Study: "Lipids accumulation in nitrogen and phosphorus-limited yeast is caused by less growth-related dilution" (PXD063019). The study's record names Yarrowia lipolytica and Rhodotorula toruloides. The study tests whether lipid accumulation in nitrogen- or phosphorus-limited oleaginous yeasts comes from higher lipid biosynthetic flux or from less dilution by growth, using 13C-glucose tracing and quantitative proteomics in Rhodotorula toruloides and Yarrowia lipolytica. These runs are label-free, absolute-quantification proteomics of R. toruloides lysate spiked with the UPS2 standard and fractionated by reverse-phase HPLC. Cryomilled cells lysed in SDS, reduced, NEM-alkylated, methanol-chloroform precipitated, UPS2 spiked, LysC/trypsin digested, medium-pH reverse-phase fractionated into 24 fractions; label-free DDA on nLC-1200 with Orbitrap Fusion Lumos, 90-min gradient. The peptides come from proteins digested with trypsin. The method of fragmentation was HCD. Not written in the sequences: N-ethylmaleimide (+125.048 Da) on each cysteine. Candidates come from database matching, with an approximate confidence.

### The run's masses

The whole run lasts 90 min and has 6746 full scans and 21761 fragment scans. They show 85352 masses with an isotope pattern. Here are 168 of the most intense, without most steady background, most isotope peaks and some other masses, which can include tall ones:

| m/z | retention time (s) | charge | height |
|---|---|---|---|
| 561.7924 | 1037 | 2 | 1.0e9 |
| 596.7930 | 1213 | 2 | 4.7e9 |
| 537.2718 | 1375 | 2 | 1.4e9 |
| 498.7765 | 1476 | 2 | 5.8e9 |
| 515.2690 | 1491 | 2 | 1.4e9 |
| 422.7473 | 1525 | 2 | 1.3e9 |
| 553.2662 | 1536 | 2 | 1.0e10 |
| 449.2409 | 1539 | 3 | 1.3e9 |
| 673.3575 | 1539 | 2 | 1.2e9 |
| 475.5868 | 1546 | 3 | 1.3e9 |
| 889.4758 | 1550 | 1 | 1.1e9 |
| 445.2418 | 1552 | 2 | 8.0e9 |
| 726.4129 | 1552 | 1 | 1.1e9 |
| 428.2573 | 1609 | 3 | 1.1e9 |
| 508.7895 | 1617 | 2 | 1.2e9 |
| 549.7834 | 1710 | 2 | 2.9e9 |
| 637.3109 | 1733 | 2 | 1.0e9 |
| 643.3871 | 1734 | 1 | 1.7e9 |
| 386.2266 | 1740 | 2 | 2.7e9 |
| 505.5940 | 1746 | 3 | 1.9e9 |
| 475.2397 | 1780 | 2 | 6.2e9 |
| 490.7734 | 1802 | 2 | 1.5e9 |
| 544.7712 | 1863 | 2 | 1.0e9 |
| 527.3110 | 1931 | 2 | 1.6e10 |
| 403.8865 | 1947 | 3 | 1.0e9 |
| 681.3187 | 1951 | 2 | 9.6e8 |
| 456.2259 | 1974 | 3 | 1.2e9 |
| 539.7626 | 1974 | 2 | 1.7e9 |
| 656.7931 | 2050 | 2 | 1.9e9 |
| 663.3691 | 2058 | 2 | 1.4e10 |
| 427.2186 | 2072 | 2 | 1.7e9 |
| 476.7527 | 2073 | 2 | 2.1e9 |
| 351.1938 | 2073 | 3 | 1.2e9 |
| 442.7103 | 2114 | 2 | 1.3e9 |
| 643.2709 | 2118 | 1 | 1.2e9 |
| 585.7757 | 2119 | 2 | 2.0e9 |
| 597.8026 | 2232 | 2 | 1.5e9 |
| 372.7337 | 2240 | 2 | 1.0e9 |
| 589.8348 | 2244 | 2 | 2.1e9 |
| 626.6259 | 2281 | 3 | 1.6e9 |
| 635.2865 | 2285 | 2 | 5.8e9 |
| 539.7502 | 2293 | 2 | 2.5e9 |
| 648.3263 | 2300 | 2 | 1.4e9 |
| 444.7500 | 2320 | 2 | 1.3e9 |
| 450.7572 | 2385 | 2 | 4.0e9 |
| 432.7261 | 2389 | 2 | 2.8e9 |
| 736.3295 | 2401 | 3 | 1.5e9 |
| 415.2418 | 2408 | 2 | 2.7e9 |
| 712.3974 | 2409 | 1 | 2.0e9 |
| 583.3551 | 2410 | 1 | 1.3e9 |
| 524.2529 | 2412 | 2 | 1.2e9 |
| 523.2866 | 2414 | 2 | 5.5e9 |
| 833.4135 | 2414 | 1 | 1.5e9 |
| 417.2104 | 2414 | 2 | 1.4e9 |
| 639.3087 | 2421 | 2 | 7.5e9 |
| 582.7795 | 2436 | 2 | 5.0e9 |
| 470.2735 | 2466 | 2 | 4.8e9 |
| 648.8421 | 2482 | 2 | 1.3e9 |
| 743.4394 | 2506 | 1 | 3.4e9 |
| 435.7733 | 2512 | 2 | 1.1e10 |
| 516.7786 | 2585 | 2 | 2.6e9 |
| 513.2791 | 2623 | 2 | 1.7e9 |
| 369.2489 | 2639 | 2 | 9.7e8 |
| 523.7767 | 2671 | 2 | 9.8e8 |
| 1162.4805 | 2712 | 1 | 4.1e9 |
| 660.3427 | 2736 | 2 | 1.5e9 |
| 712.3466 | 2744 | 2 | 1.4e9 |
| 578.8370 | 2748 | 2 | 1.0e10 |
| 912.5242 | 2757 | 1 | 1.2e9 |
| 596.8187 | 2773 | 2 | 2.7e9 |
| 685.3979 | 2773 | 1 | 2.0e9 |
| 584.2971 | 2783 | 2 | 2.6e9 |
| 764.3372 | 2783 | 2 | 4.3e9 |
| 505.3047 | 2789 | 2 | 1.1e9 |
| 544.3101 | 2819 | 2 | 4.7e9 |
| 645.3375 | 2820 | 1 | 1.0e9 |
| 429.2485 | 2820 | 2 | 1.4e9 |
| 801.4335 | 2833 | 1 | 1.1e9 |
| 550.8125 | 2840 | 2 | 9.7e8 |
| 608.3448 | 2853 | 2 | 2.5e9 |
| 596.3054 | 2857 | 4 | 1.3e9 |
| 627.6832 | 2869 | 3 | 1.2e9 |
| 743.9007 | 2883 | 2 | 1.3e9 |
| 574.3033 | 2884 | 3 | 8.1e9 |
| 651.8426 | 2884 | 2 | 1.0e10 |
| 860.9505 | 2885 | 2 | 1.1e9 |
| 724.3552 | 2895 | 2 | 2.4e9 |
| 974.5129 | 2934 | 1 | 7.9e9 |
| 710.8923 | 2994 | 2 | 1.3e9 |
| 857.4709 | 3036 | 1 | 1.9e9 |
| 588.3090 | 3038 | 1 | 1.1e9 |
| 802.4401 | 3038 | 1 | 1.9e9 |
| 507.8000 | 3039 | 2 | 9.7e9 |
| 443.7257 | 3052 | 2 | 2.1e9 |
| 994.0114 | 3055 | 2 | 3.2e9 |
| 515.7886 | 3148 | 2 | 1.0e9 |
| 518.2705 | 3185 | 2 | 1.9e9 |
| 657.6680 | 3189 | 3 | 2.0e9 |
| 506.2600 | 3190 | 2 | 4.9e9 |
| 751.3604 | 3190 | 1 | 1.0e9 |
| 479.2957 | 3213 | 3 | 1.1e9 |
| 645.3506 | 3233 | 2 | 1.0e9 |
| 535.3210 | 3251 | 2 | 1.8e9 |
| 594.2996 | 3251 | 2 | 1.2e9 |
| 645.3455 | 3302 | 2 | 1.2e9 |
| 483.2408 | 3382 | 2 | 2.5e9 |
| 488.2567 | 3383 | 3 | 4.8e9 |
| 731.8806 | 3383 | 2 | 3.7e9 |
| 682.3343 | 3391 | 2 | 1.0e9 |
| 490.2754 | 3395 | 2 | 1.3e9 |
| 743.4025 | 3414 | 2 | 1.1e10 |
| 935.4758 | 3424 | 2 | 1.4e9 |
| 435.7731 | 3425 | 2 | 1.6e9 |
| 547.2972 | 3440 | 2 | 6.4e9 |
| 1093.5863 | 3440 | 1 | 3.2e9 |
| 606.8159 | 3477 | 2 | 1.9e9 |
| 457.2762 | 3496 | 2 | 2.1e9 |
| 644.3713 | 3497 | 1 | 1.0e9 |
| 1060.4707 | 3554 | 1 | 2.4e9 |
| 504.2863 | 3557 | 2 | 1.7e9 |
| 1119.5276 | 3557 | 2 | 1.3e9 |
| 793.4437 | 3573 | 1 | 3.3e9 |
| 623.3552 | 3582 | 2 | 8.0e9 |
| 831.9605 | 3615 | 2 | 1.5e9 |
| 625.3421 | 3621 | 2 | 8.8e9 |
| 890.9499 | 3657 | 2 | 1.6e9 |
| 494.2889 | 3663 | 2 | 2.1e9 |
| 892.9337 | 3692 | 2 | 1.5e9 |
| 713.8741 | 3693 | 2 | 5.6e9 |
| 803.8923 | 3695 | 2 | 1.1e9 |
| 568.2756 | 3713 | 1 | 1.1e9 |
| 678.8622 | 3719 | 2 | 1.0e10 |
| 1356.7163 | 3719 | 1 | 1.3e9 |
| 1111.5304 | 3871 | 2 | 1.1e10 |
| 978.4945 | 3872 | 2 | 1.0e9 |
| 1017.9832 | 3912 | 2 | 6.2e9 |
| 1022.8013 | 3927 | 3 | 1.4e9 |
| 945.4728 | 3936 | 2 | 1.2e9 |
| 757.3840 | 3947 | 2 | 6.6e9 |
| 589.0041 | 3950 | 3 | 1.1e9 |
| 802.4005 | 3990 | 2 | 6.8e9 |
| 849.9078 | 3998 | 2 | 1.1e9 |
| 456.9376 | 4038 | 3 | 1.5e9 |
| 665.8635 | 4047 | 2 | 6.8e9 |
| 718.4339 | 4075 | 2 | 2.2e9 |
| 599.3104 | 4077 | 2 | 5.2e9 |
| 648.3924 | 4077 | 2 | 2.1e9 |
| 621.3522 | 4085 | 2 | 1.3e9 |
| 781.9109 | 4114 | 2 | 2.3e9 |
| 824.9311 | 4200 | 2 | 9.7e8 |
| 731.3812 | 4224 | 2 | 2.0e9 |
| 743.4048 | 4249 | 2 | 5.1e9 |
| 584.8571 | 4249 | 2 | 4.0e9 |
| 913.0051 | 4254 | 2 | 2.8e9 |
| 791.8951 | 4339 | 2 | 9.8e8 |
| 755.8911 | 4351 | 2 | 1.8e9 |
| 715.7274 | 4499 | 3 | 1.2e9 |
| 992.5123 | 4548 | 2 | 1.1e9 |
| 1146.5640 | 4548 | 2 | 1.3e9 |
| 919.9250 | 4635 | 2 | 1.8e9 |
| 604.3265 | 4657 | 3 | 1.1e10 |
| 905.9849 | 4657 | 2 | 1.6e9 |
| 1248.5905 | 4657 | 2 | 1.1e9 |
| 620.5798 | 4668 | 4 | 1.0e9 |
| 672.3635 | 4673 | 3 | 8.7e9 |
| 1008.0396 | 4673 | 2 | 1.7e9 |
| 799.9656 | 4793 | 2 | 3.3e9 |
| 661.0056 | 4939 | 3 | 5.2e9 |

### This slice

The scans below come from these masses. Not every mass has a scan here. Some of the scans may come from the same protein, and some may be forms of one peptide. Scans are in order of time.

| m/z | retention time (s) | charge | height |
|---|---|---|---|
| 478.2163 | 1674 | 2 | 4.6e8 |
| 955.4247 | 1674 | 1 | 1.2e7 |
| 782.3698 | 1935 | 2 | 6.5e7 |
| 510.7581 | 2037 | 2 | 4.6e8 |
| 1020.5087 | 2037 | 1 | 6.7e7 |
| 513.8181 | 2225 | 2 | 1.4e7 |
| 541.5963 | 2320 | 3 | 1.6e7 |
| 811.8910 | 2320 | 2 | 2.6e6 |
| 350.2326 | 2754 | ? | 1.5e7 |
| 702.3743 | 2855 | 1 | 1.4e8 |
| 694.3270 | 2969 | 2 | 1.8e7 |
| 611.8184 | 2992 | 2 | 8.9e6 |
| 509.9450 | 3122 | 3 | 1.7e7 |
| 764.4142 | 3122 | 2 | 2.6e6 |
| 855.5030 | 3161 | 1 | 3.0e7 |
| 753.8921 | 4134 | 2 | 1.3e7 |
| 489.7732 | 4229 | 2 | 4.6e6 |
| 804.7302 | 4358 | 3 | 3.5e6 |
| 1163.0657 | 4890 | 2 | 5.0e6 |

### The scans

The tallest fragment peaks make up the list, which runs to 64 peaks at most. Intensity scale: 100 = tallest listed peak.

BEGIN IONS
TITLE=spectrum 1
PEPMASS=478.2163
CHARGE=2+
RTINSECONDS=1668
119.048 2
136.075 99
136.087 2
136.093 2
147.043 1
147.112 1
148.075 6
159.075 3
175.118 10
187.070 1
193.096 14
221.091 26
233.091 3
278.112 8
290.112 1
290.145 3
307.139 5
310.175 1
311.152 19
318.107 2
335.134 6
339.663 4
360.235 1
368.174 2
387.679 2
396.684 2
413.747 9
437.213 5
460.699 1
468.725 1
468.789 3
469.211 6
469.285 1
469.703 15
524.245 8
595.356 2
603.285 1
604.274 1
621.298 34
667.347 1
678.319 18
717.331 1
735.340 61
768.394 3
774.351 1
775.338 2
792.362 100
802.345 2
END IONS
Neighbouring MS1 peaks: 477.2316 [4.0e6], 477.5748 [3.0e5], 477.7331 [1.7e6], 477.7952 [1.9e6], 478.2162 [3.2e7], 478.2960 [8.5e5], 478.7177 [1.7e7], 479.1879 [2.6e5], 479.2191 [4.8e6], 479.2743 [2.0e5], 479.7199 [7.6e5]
Peak assignments: 175.118 is y1, 290.145 is y2, 437.213 is y3, 524.245 is y4, 621.298 is y5, 311.152 is y5++, 678.319 is y6, 339.663 is y6++, 735.340 is y7, 368.174 is y7++, 792.362 is y8, 396.684 is y8++, 221.091 is b2, 278.112 is b3, 335.134 is b4, 603.285 is y5-H2O, 604.274 is y5-NH3, 717.331 is y7-H2O, 774.351 is y8-H2O, 775.338 is y8-NH3, 387.679 is y8-H2O++, 193.096 is a2, 307.139 is a4, 469.211 is parent-H2O++, 469.703 is parent-NH3++, 136.075 is Y immonium
Likeliest peptide: YGGGPSFDR [very high]
From: ATP-dependent RNA helicase (FGENESH: predicted gene_10.327, A0A0K3CIY5)

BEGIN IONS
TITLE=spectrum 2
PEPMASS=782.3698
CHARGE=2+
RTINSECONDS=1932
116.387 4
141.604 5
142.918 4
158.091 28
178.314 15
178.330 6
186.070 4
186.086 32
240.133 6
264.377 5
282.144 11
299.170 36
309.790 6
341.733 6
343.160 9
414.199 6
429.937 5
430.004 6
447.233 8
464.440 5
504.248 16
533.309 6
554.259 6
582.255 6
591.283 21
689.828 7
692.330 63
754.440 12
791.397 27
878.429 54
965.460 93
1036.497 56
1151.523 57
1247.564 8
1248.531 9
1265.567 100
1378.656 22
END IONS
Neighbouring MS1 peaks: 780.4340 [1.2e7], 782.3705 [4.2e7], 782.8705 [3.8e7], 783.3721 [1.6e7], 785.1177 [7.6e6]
Peak assignments: 447.233 is y4, 504.248 is y5, 591.283 is y6, 692.330 is y7, 791.397 is y8, 878.429 is y9, 965.460 is y10, 1036.497 is y11, 1151.523 is y12, 1265.567 is y13, 1378.656 is y14, 689.828 is y14++, 186.086 is b2, 299.170 is b3, 1247.564 is y13-H2O, 1248.531 is y13-NH3, 282.144 is b3-NH3, 582.255 is b6-NH3, 158.091 is a2, 343.160 is int. LND, 414.199 is int. ALND
Likeliest peptide: NALNDASSVTSGGTNR [very high]
From: phosphatidate phosphatase (FGENESH: predicted gene_2.504, A0A0K3C714)

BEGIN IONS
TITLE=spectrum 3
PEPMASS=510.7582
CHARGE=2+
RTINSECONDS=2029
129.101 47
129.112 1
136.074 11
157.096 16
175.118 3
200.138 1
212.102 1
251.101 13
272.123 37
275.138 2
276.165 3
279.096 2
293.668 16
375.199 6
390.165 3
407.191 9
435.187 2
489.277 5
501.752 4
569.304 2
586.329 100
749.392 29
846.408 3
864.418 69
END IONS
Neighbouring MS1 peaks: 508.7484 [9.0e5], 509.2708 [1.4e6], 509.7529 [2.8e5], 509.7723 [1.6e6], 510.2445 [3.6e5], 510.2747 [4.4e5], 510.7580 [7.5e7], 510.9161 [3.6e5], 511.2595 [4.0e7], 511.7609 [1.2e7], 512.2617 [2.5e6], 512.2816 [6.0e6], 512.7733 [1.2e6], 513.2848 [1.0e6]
Peak assignments: 175.118 is y1, 276.165 is y2, 489.277 is y4, 586.329 is y5, 293.668 is y5++, 749.392 is y6, 375.199 is y6++, 864.418 is y7, 157.096 is b2, 272.123 is b3, 435.187 is b4, 569.304 is y5-NH3, 129.101 is a2, 407.191 is a4, 501.752 is parent-H2O++, 212.102 is int. PN, 251.101 is int. DY-CO, 279.096 is int. DY, 129.112 is R immonium, 136.074 is Y immonium
Likeliest peptide: GVDYPNVTR [very high]
From: ATP-dependent RNA helicase (FGENESH: predicted gene_10.327, A0A0K3CIY5)

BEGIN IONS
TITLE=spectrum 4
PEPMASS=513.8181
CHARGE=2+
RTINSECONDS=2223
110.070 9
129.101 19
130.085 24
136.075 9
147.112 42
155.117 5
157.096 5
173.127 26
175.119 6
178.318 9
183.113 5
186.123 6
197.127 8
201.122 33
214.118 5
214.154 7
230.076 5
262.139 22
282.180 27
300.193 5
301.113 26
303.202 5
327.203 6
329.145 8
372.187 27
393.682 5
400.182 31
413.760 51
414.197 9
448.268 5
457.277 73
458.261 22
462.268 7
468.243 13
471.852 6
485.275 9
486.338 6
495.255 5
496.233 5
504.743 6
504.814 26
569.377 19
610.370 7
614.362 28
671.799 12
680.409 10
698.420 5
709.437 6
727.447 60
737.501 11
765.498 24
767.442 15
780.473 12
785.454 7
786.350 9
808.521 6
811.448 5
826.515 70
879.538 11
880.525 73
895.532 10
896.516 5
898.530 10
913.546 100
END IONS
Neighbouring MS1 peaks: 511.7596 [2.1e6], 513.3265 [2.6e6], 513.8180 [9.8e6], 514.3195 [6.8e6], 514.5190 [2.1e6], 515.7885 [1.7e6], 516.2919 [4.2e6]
Peak assignments: 147.112 is y1, 262.139 is y2, 458.261 is y4, 614.362 is y5, 727.447 is y6, 826.515 is y7, 413.760 is y7++, 913.546 is y8, 457.277 is y8++, 201.122 is b2, 300.193 is b3, 569.377 is b5, 765.498 is b7, 880.525 is b8, 129.101 is y1-H2O, 130.085 is y1-NH3, 709.437 is y6-H2O, 895.532 is y8-H2O, 896.516 is y8-NH3, 448.268 is y8-H2O++, 183.113 is b2-H2O, 282.180 is b3-H2O, 173.127 is a2, 737.501 is a7, 504.814 is parent-H2O++, 197.127 is int. PV
Likeliest peptide: LSVLRPVDK [very high]
From: phosphatidate phosphatase (FGENESH: predicted gene_2.504, A0A0K3C714)

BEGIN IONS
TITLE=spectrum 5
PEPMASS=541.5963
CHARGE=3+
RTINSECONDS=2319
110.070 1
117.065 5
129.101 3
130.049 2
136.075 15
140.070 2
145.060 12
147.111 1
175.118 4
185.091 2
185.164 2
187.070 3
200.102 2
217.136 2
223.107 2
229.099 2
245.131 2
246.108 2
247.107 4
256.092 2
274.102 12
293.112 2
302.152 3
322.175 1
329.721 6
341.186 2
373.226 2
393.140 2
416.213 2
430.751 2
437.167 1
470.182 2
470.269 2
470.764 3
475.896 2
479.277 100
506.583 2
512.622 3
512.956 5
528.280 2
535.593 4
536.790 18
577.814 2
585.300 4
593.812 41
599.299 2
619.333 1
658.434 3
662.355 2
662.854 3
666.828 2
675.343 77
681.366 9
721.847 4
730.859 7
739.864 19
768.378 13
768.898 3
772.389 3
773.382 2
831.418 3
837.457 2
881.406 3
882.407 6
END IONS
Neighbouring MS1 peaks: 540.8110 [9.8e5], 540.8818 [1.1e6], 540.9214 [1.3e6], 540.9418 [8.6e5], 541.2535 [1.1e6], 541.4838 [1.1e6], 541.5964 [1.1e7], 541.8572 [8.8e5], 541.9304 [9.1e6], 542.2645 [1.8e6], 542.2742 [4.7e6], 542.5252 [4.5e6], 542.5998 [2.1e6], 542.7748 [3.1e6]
Peak assignments: 175.118 is y1, 658.434 is y5, 329.721 is y5++, 430.751 is y7++, 479.277 is y8++, 536.790 is y9++, 593.812 is y10++, 675.343 is y11++, 739.864 is y12++, 768.378 is y13++, 145.060 is b2, 274.102 is b3, 437.167 is b4, 470.269 is y8-H2O++, 470.764 is y8-NH3++, 528.280 is y9-NH3++, 585.300 is y10-NH3++, 666.828 is y11-NH3++, 730.859 is y12-H2O++, 256.092 is b3-H2O, 117.065 is a2, 246.108 is a3, 535.593 is parent-H2O+++, 185.091 is int. PS, 187.070 is int. GE, 293.112 is int. EY, 393.140 is int. YND, 136.075 is Y immonium
Likeliest peptide: SGEYNDPSDLTLRR [very high]
From: BY PROTMAP: gi|472582587|gb|EMS20265.1| WD repeat protein [Rhodosporidium toruloides NP11] gi|647399093|emb|CDR43533.1| RHTO0S08e02740g1_1 [Rhodosporidium toruloides] (FGENESH: predicted gene_5.367, A0A0K3CIB8)

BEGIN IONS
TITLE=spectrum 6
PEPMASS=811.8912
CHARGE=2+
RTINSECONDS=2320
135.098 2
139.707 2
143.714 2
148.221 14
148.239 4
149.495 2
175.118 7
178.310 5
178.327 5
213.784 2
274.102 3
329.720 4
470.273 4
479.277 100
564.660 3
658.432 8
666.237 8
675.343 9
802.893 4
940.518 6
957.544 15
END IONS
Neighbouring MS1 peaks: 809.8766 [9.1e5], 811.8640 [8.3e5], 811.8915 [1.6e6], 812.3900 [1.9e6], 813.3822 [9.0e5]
The same neutral mass as scan 5, in a different charge state and at about the same time. Recurring here: that scan's b3, y1, y5, y8++ and y11++.
Peak assignments: 175.118 is y1, 658.432 is y5, 957.544 is y8, 479.277 is y8++, 675.343 is y11++, 274.102 is b3, 666.237 is b6, 940.518 is y8-NH3, 470.273 is y8-H2O++, 802.893 is parent-H2O++
Likeliest peptide: SGEYNDPSDLTLRR [high]
From: BY PROTMAP: gi|472582587|gb|EMS20265.1| WD repeat protein [Rhodosporidium toruloides NP11] gi|647399093|emb|CDR43533.1| RHTO0S08e02740g1_1 [Rhodosporidium toruloides] (FGENESH: predicted gene_5.367, A0A0K3CIB8)

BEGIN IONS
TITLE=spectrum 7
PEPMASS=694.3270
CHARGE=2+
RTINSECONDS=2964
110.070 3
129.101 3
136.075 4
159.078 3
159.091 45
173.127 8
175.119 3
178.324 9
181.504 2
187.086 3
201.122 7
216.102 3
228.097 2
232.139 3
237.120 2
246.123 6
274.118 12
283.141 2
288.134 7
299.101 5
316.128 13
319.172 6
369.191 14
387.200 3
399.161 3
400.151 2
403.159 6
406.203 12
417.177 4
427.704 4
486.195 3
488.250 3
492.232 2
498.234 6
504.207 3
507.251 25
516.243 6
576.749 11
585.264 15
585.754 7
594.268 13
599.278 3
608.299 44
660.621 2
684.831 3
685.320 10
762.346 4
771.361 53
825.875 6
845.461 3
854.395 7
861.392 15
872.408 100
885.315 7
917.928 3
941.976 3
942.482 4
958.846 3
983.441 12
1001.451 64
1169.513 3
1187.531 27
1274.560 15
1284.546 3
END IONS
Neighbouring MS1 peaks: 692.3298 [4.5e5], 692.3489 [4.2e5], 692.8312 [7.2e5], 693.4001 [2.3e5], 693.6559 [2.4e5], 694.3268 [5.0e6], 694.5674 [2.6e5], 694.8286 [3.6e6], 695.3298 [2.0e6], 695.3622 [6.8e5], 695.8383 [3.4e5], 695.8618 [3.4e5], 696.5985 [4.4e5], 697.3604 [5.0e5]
Peak assignments: 175.119 is y1, 232.139 is y2, 319.172 is y3, 406.203 is y4, 507.251 is y5, 608.299 is y6, 771.361 is y7, 872.408 is y8, 1001.451 is y9, 1187.531 is y10, 594.268 is y10++, 1274.560 is y11, 201.122 is b2, 387.200 is b3, 516.243 is b4, 854.395 is y8-H2O, 427.704 is y8-H2O++, 983.441 is y9-H2O, 1169.513 is y10-H2O, 585.264 is y10-H2O++, 585.754 is y10-NH3++, 369.191 is b3-H2O, 498.234 is b4-H2O, 599.278 is b5-H2O, 762.346 is b6-H2O, 173.127 is a2, 488.250 is a4, 685.320 is parent-H2O++, 246.123 is int. SW-CO, 274.118 is int. SW, 288.134 is int. WE-CO, 316.128 is int. WE, 403.159 is int. SWE, 417.177 is int. WET, 504.207 is int. SWET, 136.075 is Y immonium, 159.091 is W immonium
Likeliest peptide: LSWETYTTSSGR [very high]
From: FolC protein (AAT19DRAFT_10460, A0A2S9ZYT4)

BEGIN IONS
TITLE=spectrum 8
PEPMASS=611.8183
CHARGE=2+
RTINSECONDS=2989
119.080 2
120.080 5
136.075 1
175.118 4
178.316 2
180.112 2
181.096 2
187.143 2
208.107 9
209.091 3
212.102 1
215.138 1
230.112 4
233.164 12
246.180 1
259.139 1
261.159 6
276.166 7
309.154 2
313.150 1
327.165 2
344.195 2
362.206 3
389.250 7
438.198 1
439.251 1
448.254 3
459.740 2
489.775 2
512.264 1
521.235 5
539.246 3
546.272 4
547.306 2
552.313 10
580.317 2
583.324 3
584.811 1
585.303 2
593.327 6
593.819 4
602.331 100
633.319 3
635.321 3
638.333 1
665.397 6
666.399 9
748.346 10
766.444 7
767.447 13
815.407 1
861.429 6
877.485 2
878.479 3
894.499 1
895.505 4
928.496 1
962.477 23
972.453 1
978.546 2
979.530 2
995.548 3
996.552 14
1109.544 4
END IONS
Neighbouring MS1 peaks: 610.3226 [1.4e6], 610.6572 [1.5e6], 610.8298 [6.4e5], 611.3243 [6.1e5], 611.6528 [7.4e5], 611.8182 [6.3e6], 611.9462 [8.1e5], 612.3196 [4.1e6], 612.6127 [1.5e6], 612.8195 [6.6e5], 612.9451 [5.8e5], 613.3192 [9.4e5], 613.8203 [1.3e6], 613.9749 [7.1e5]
Peak assignments: 246.180 is y2, 633.319 is y6, 748.346 is y7, 861.429 is y8, 962.477 is y9, 1109.544 is y10, 261.159 is b2, 362.206 is b3, 546.272 is y10-H2O++, 344.195 is b3-H2O, 233.164 is a2, 120.080 is F immonium
Likeliest peptide: IFTIDSNGEVK [very high]
From: phosphatidate phosphatase (FGENESH: predicted gene_2.504, A0A0K3C714)

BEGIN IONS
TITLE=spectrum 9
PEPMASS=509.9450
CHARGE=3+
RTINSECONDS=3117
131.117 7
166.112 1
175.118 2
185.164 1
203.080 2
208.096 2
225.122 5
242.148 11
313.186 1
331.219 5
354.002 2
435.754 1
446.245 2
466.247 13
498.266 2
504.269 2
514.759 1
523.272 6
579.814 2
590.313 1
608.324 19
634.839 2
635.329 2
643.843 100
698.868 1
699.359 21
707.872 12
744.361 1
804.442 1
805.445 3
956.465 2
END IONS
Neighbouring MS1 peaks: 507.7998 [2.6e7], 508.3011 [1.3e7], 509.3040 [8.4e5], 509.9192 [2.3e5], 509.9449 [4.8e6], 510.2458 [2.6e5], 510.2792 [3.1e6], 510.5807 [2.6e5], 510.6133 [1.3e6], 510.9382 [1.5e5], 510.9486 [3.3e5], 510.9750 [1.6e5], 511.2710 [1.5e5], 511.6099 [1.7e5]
Peak assignments: 175.118 is y1, 331.219 is y2, 166.112 is y2++, 446.245 is y3, 466.247 is y8++, 523.272 is y9++, 579.814 is y10++, 608.324 is y11++, 643.843 is y12++, 707.872 is y13++, 242.148 is b2, 313.186 is b3, 744.361 is y6-NH3, 514.759 is y9-NH3++, 634.839 is y12-H2O++, 635.329 is y12-NH3++, 698.868 is y13-H2O++, 699.359 is y13-NH3++, 225.122 is b2-NH3, 504.269 is parent-NH3+++
Likeliest peptide: LQAGLNGLSLDDRR [very high]
From: phosphatidate phosphatase (FGENESH: predicted gene_2.504, A0A0K3C714)

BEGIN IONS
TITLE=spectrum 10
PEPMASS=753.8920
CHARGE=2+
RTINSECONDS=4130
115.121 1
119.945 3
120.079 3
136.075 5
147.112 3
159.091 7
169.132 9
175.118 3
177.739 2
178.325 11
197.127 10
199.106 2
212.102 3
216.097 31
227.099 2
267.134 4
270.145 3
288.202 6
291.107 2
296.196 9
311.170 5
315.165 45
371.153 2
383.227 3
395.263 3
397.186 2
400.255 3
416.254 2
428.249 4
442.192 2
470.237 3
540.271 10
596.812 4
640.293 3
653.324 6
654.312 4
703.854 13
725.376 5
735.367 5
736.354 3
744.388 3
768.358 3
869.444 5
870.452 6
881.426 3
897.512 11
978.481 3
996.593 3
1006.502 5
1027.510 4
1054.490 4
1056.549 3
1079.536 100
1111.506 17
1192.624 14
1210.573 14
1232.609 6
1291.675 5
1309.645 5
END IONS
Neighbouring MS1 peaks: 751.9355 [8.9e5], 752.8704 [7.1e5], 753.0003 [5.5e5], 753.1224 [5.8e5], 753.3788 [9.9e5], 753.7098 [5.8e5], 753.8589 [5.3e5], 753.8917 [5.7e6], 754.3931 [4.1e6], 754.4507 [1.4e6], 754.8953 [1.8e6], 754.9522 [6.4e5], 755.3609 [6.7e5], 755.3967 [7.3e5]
Peak assignments: 175.118 is y1, 288.202 is y2, 653.324 is y5, 768.358 is y6, 881.426 is y7, 1079.536 is y9, 540.271 is y9++, 1192.624 is y10, 596.812 is y10++, 1291.675 is y11, 216.097 is b2, 315.165 is b3, 428.249 is b4, 400.255 is a4, 199.106 is int. PT, 136.075 is Y immonium
Likeliest peptide: TNVLPTLDSYDIR [very high]
From: ATP-dependent RNA helicase (FGENESH: predicted gene_10.327, A0A0K3CIY5)
Apparently also in the isolation window: VPVVGFNSEMDALK/2 at m/z 753.39, with 147.112 is y1, 197.127 is b2, 296.196 is b3, 395.263 is b4, 1054.490 is y9, 1111.506 is y10, 1210.573 is y11, 1309.645 is y12

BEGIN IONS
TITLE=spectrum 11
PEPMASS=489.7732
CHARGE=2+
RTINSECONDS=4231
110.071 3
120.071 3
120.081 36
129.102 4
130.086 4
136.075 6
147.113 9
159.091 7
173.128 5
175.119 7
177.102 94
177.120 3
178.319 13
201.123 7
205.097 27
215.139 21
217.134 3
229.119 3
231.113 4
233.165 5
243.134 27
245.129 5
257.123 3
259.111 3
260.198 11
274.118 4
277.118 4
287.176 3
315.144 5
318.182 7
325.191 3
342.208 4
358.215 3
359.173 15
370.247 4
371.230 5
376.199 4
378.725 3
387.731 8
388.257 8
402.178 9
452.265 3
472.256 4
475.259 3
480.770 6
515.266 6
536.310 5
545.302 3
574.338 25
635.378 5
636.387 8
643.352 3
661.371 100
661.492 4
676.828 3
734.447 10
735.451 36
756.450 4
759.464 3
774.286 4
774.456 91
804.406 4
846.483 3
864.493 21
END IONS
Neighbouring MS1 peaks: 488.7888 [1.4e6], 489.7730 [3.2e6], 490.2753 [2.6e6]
Peak assignments: 147.113 is y1, 260.198 is y2, 388.257 is y3, 574.338 is y4, 661.371 is y5, 774.456 is y6, 387.731 is y6++, 205.097 is b2, 318.182 is b3, 129.102 is y1-H2O, 130.086 is y1-NH3, 370.247 is y3-H2O, 371.230 is y3-NH3, 643.352 is y5-H2O, 756.450 is y6-H2O, 378.725 is y6-H2O++, 452.265 is y7-H2O++, 177.102 is a2, 480.770 is parent-H2O++, 173.128 is int. LS-CO, 201.123 is int. LS, 274.118 is int. SW, 315.144 is int. WQ, 402.178 is int. SWQ, 515.266 is int. LSWQ, 120.081 is F immonium, 159.091 is W immonium
Likeliest peptide: GFLSWQLK [very high]
From: ATP-dependent RNA helicase (FGENESH: predicted gene_10.327, A0A0K3CIY5)

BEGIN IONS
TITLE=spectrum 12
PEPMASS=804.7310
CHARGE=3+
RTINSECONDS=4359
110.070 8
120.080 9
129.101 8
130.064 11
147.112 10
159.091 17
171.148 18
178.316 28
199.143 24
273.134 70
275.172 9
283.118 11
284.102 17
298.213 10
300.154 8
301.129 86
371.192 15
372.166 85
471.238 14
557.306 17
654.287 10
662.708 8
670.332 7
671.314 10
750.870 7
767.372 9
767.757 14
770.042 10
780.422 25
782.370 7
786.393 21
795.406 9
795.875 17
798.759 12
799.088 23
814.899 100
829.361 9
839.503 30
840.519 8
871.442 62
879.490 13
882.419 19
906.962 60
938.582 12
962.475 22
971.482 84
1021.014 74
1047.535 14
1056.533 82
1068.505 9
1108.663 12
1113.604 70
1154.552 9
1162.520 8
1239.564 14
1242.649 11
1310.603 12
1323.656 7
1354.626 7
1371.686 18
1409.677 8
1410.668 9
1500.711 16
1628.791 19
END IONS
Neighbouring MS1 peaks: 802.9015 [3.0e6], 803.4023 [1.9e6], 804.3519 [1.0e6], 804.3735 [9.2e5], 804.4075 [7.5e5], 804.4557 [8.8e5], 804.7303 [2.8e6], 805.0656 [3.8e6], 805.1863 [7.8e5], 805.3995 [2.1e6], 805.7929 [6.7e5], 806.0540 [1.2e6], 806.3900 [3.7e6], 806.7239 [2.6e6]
Peak assignments: 147.112 is y1, 275.172 is y2, 780.422 is y7, 879.490 is y8, 1113.604 is y10, 557.306 is y10++, 1242.649 is y11, 1371.686 is y12, 750.870 is y13++, 786.393 is y14++, 1628.791 is y15, 814.899 is y15++, 871.442 is y16++, 906.962 is y17++, 971.482 is y18++, 1021.014 is y19++, 1056.533 is y20++, 301.129 is b2, 372.166 is b3, 471.238 is b4, 671.314 is b6, 129.101 is y1-H2O, 962.475 is y18-H2O++, 1047.535 is y20-H2O++, 283.118 is b2-H2O, 284.102 is b2-NH3, 654.287 is b6-NH3, 767.372 is b7-NH3, 273.134 is a2, 300.154 is int. AVE, 371.192 is int. AVEA, 110.070 is H immonium, 120.080 is F immonium, 159.091 is W immonium
Likeliest peptide: NWAVEALGAEEEPHVSSAFLQK [very high]
From: ATP-dependent RNA helicase (FGENESH: predicted gene_10.327, A0A0K3CIY5)

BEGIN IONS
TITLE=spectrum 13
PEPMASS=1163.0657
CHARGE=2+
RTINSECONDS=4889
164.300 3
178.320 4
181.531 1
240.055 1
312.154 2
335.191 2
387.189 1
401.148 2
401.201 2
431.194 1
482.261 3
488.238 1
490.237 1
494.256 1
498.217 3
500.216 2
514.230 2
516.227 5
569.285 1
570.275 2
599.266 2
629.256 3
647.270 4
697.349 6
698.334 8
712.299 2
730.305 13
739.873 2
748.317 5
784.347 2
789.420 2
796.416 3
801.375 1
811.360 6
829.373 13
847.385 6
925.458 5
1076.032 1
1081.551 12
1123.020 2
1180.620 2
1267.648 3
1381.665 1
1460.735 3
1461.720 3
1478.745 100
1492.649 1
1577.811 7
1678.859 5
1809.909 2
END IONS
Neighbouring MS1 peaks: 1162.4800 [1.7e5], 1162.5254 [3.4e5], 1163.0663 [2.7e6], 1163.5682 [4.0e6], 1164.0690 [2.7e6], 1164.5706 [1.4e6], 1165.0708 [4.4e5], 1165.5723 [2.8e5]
Peak assignments: 335.191 is y3, 482.261 is y4, 697.349 is y6, 796.416 is y7, 925.458 is y8, 1081.551 is y10, 1180.620 is y11, 1267.648 is y12, 1478.745 is y14, 739.873 is y14++, 1577.811 is y15, 789.420 is y15++, 1678.859 is y16, 1809.909 is y17, 387.189 is b4, 516.227 is b5, 647.270 is b6, 748.317 is b7, 847.385 is b8, 1460.735 is y14-H2O, 1461.720 is y14-NH3, 312.154 is b3-H2O, 498.217 is b5-H2O, 629.256 is b6-H2O, 730.305 is b7-H2O, 829.373 is b8-H2O, 401.201 is int. TLGE, 431.194 is int. LGEM
Likeliest peptide: DTLGEMTVPNSVGVEVSQFTSK [very high]
From: BY PROTMAP: gi|472582587|gb|EMS20265.1| WD repeat protein [Rhodosporidium toruloides NP11] gi|647399093|emb|CDR43533.1| RHTO0S08e02740g1_1 [Rhodosporidium toruloides] (FGENESH: predicted gene_5.367, A0A0K3CIB8)

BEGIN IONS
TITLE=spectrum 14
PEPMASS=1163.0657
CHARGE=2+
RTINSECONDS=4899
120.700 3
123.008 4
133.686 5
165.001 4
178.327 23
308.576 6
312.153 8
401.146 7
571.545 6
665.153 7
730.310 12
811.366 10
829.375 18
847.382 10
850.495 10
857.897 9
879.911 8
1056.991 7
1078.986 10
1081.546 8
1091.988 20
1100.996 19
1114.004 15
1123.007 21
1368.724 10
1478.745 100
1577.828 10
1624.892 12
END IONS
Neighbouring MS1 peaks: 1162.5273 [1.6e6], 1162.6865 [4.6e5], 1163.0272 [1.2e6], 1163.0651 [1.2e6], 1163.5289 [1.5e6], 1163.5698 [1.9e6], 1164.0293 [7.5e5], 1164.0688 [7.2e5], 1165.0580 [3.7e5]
Same precursor as scan 13 and at about the same time. Shared peaks include scan 13's b8, y10, y14 and y15.
Peak assignments: 1081.546 is y10, 1478.745 is y14, 1577.828 is y15, 847.382 is b8, 312.153 is b3-H2O, 730.310 is b7-H2O, 829.375 is b8-H2O
Likeliest peptide: DTLGEMTVPNSVGVEVSQFTSK [low]
From: BY PROTMAP: gi|472582587|gb|EMS20265.1| WD repeat protein [Rhodosporidium toruloides NP11] gi|647399093|emb|CDR43533.1| RHTO0S08e02740g1_1 [Rhodosporidium toruloides] (FGENESH: predicted gene_5.367, A0A0K3CIB8), if the peptide is right

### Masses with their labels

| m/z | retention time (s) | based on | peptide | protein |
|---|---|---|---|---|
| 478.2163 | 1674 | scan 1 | YGGGPSFDR | ATP-dependent RNA helicase (A0A0K3CIY5) |
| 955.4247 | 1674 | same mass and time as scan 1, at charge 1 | YGGGPSFDR | ATP-dependent RNA helicase (A0A0K3CIY5) |
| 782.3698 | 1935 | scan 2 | NALNDASSVTSGGTNR | phosphatidate phosphatase (A0A0K3C714) |
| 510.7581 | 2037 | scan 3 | GVDYPNVTR | ATP-dependent RNA helicase (A0A0K3CIY5) |
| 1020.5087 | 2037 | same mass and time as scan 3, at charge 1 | GVDYPNVTR | ATP-dependent RNA helicase (A0A0K3CIY5) |
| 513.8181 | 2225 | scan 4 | LSVLRPVDK | phosphatidate phosphatase (A0A0K3C714) |
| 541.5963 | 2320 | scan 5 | SGEYNDPSDLTLRR | BY PROTMAP: gi|472582587|gb|EMS20265.1| WD repeat protein [Rhodosporidium toruloides NP11] gi|647399093|emb|CDR43533.1| RHTO0S08e02740g1_1 [Rhodosporidium toruloides] (A0A0K3CIB8) |
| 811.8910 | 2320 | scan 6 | SGEYNDPSDLTLRR | BY PROTMAP: gi|472582587|gb|EMS20265.1| WD repeat protein [Rhodosporidium toruloides NP11] gi|647399093|emb|CDR43533.1| RHTO0S08e02740g1_1 [Rhodosporidium toruloides] (A0A0K3CIB8) |
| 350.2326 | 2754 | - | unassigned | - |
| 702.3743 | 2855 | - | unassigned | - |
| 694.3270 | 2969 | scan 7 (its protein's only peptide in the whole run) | LSWETYTTSSGR | FolC protein (A0A2S9ZYT4) (rests on one peptide) |
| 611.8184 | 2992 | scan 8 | IFTIDSNGEVK | phosphatidate phosphatase (A0A0K3C714) |
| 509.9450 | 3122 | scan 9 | LQAGLNGLSLDDRR | phosphatidate phosphatase (A0A0K3C714) |
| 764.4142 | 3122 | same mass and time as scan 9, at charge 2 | LQAGLNGLSLDDRR | phosphatidate phosphatase (A0A0K3C714) |
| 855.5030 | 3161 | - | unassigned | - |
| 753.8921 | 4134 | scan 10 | TNVLPTLDSYDIR | ATP-dependent RNA helicase (A0A0K3CIY5) |
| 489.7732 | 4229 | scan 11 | GFLSWQLK | ATP-dependent RNA helicase (A0A0K3CIY5) |
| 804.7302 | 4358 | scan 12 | NWAVEALGAEEEPHVSSAFLQK | ATP-dependent RNA helicase (A0A0K3CIY5) |
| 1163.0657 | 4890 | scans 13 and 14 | DTLGEMTVPNSVGVEVSQFTSK | BY PROTMAP: gi|472582587|gb|EMS20265.1| WD repeat protein [Rhodosporidium toruloides NP11] gi|647399093|emb|CDR43533.1| RHTO0S08e02740g1_1 [Rhodosporidium toruloides] (A0A0K3CIB8) |

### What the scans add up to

- Scans 1, 3, 10, 11 and 12: 5 peptides of ATP-dependent RNA helicase (FGENESH: predicted gene_10.327, A0A0K3CIY5). These scans cover residues 468-476, 515-522, 599-611, 641-662 and 720-728 of its 756 residues.
- Scans 2, 4, 8 and 9: 4 peptides of phosphatidate phosphatase (FGENESH: predicted gene_2.504, A0A0K3C714). These scans cover residues 51-59, 291-304, 897-907 and 999-1014 of its 1133 residues.
- Scans 5, 6 and 13: 2 peptides of BY PROTMAP: gi|472582587|gb|EMS20265.1| WD repeat protein [Rhodosporidium toruloides NP11] gi|647399093|emb|CDR43533.1| RHTO0S08e02740g1_1 [Rhodosporidium toruloides] (FGENESH: predicted gene_5.367, A0A0K3CIB8). These scans cover residues 240-261 and 617-630 of its 696 residues. Scan 14 may belong here too.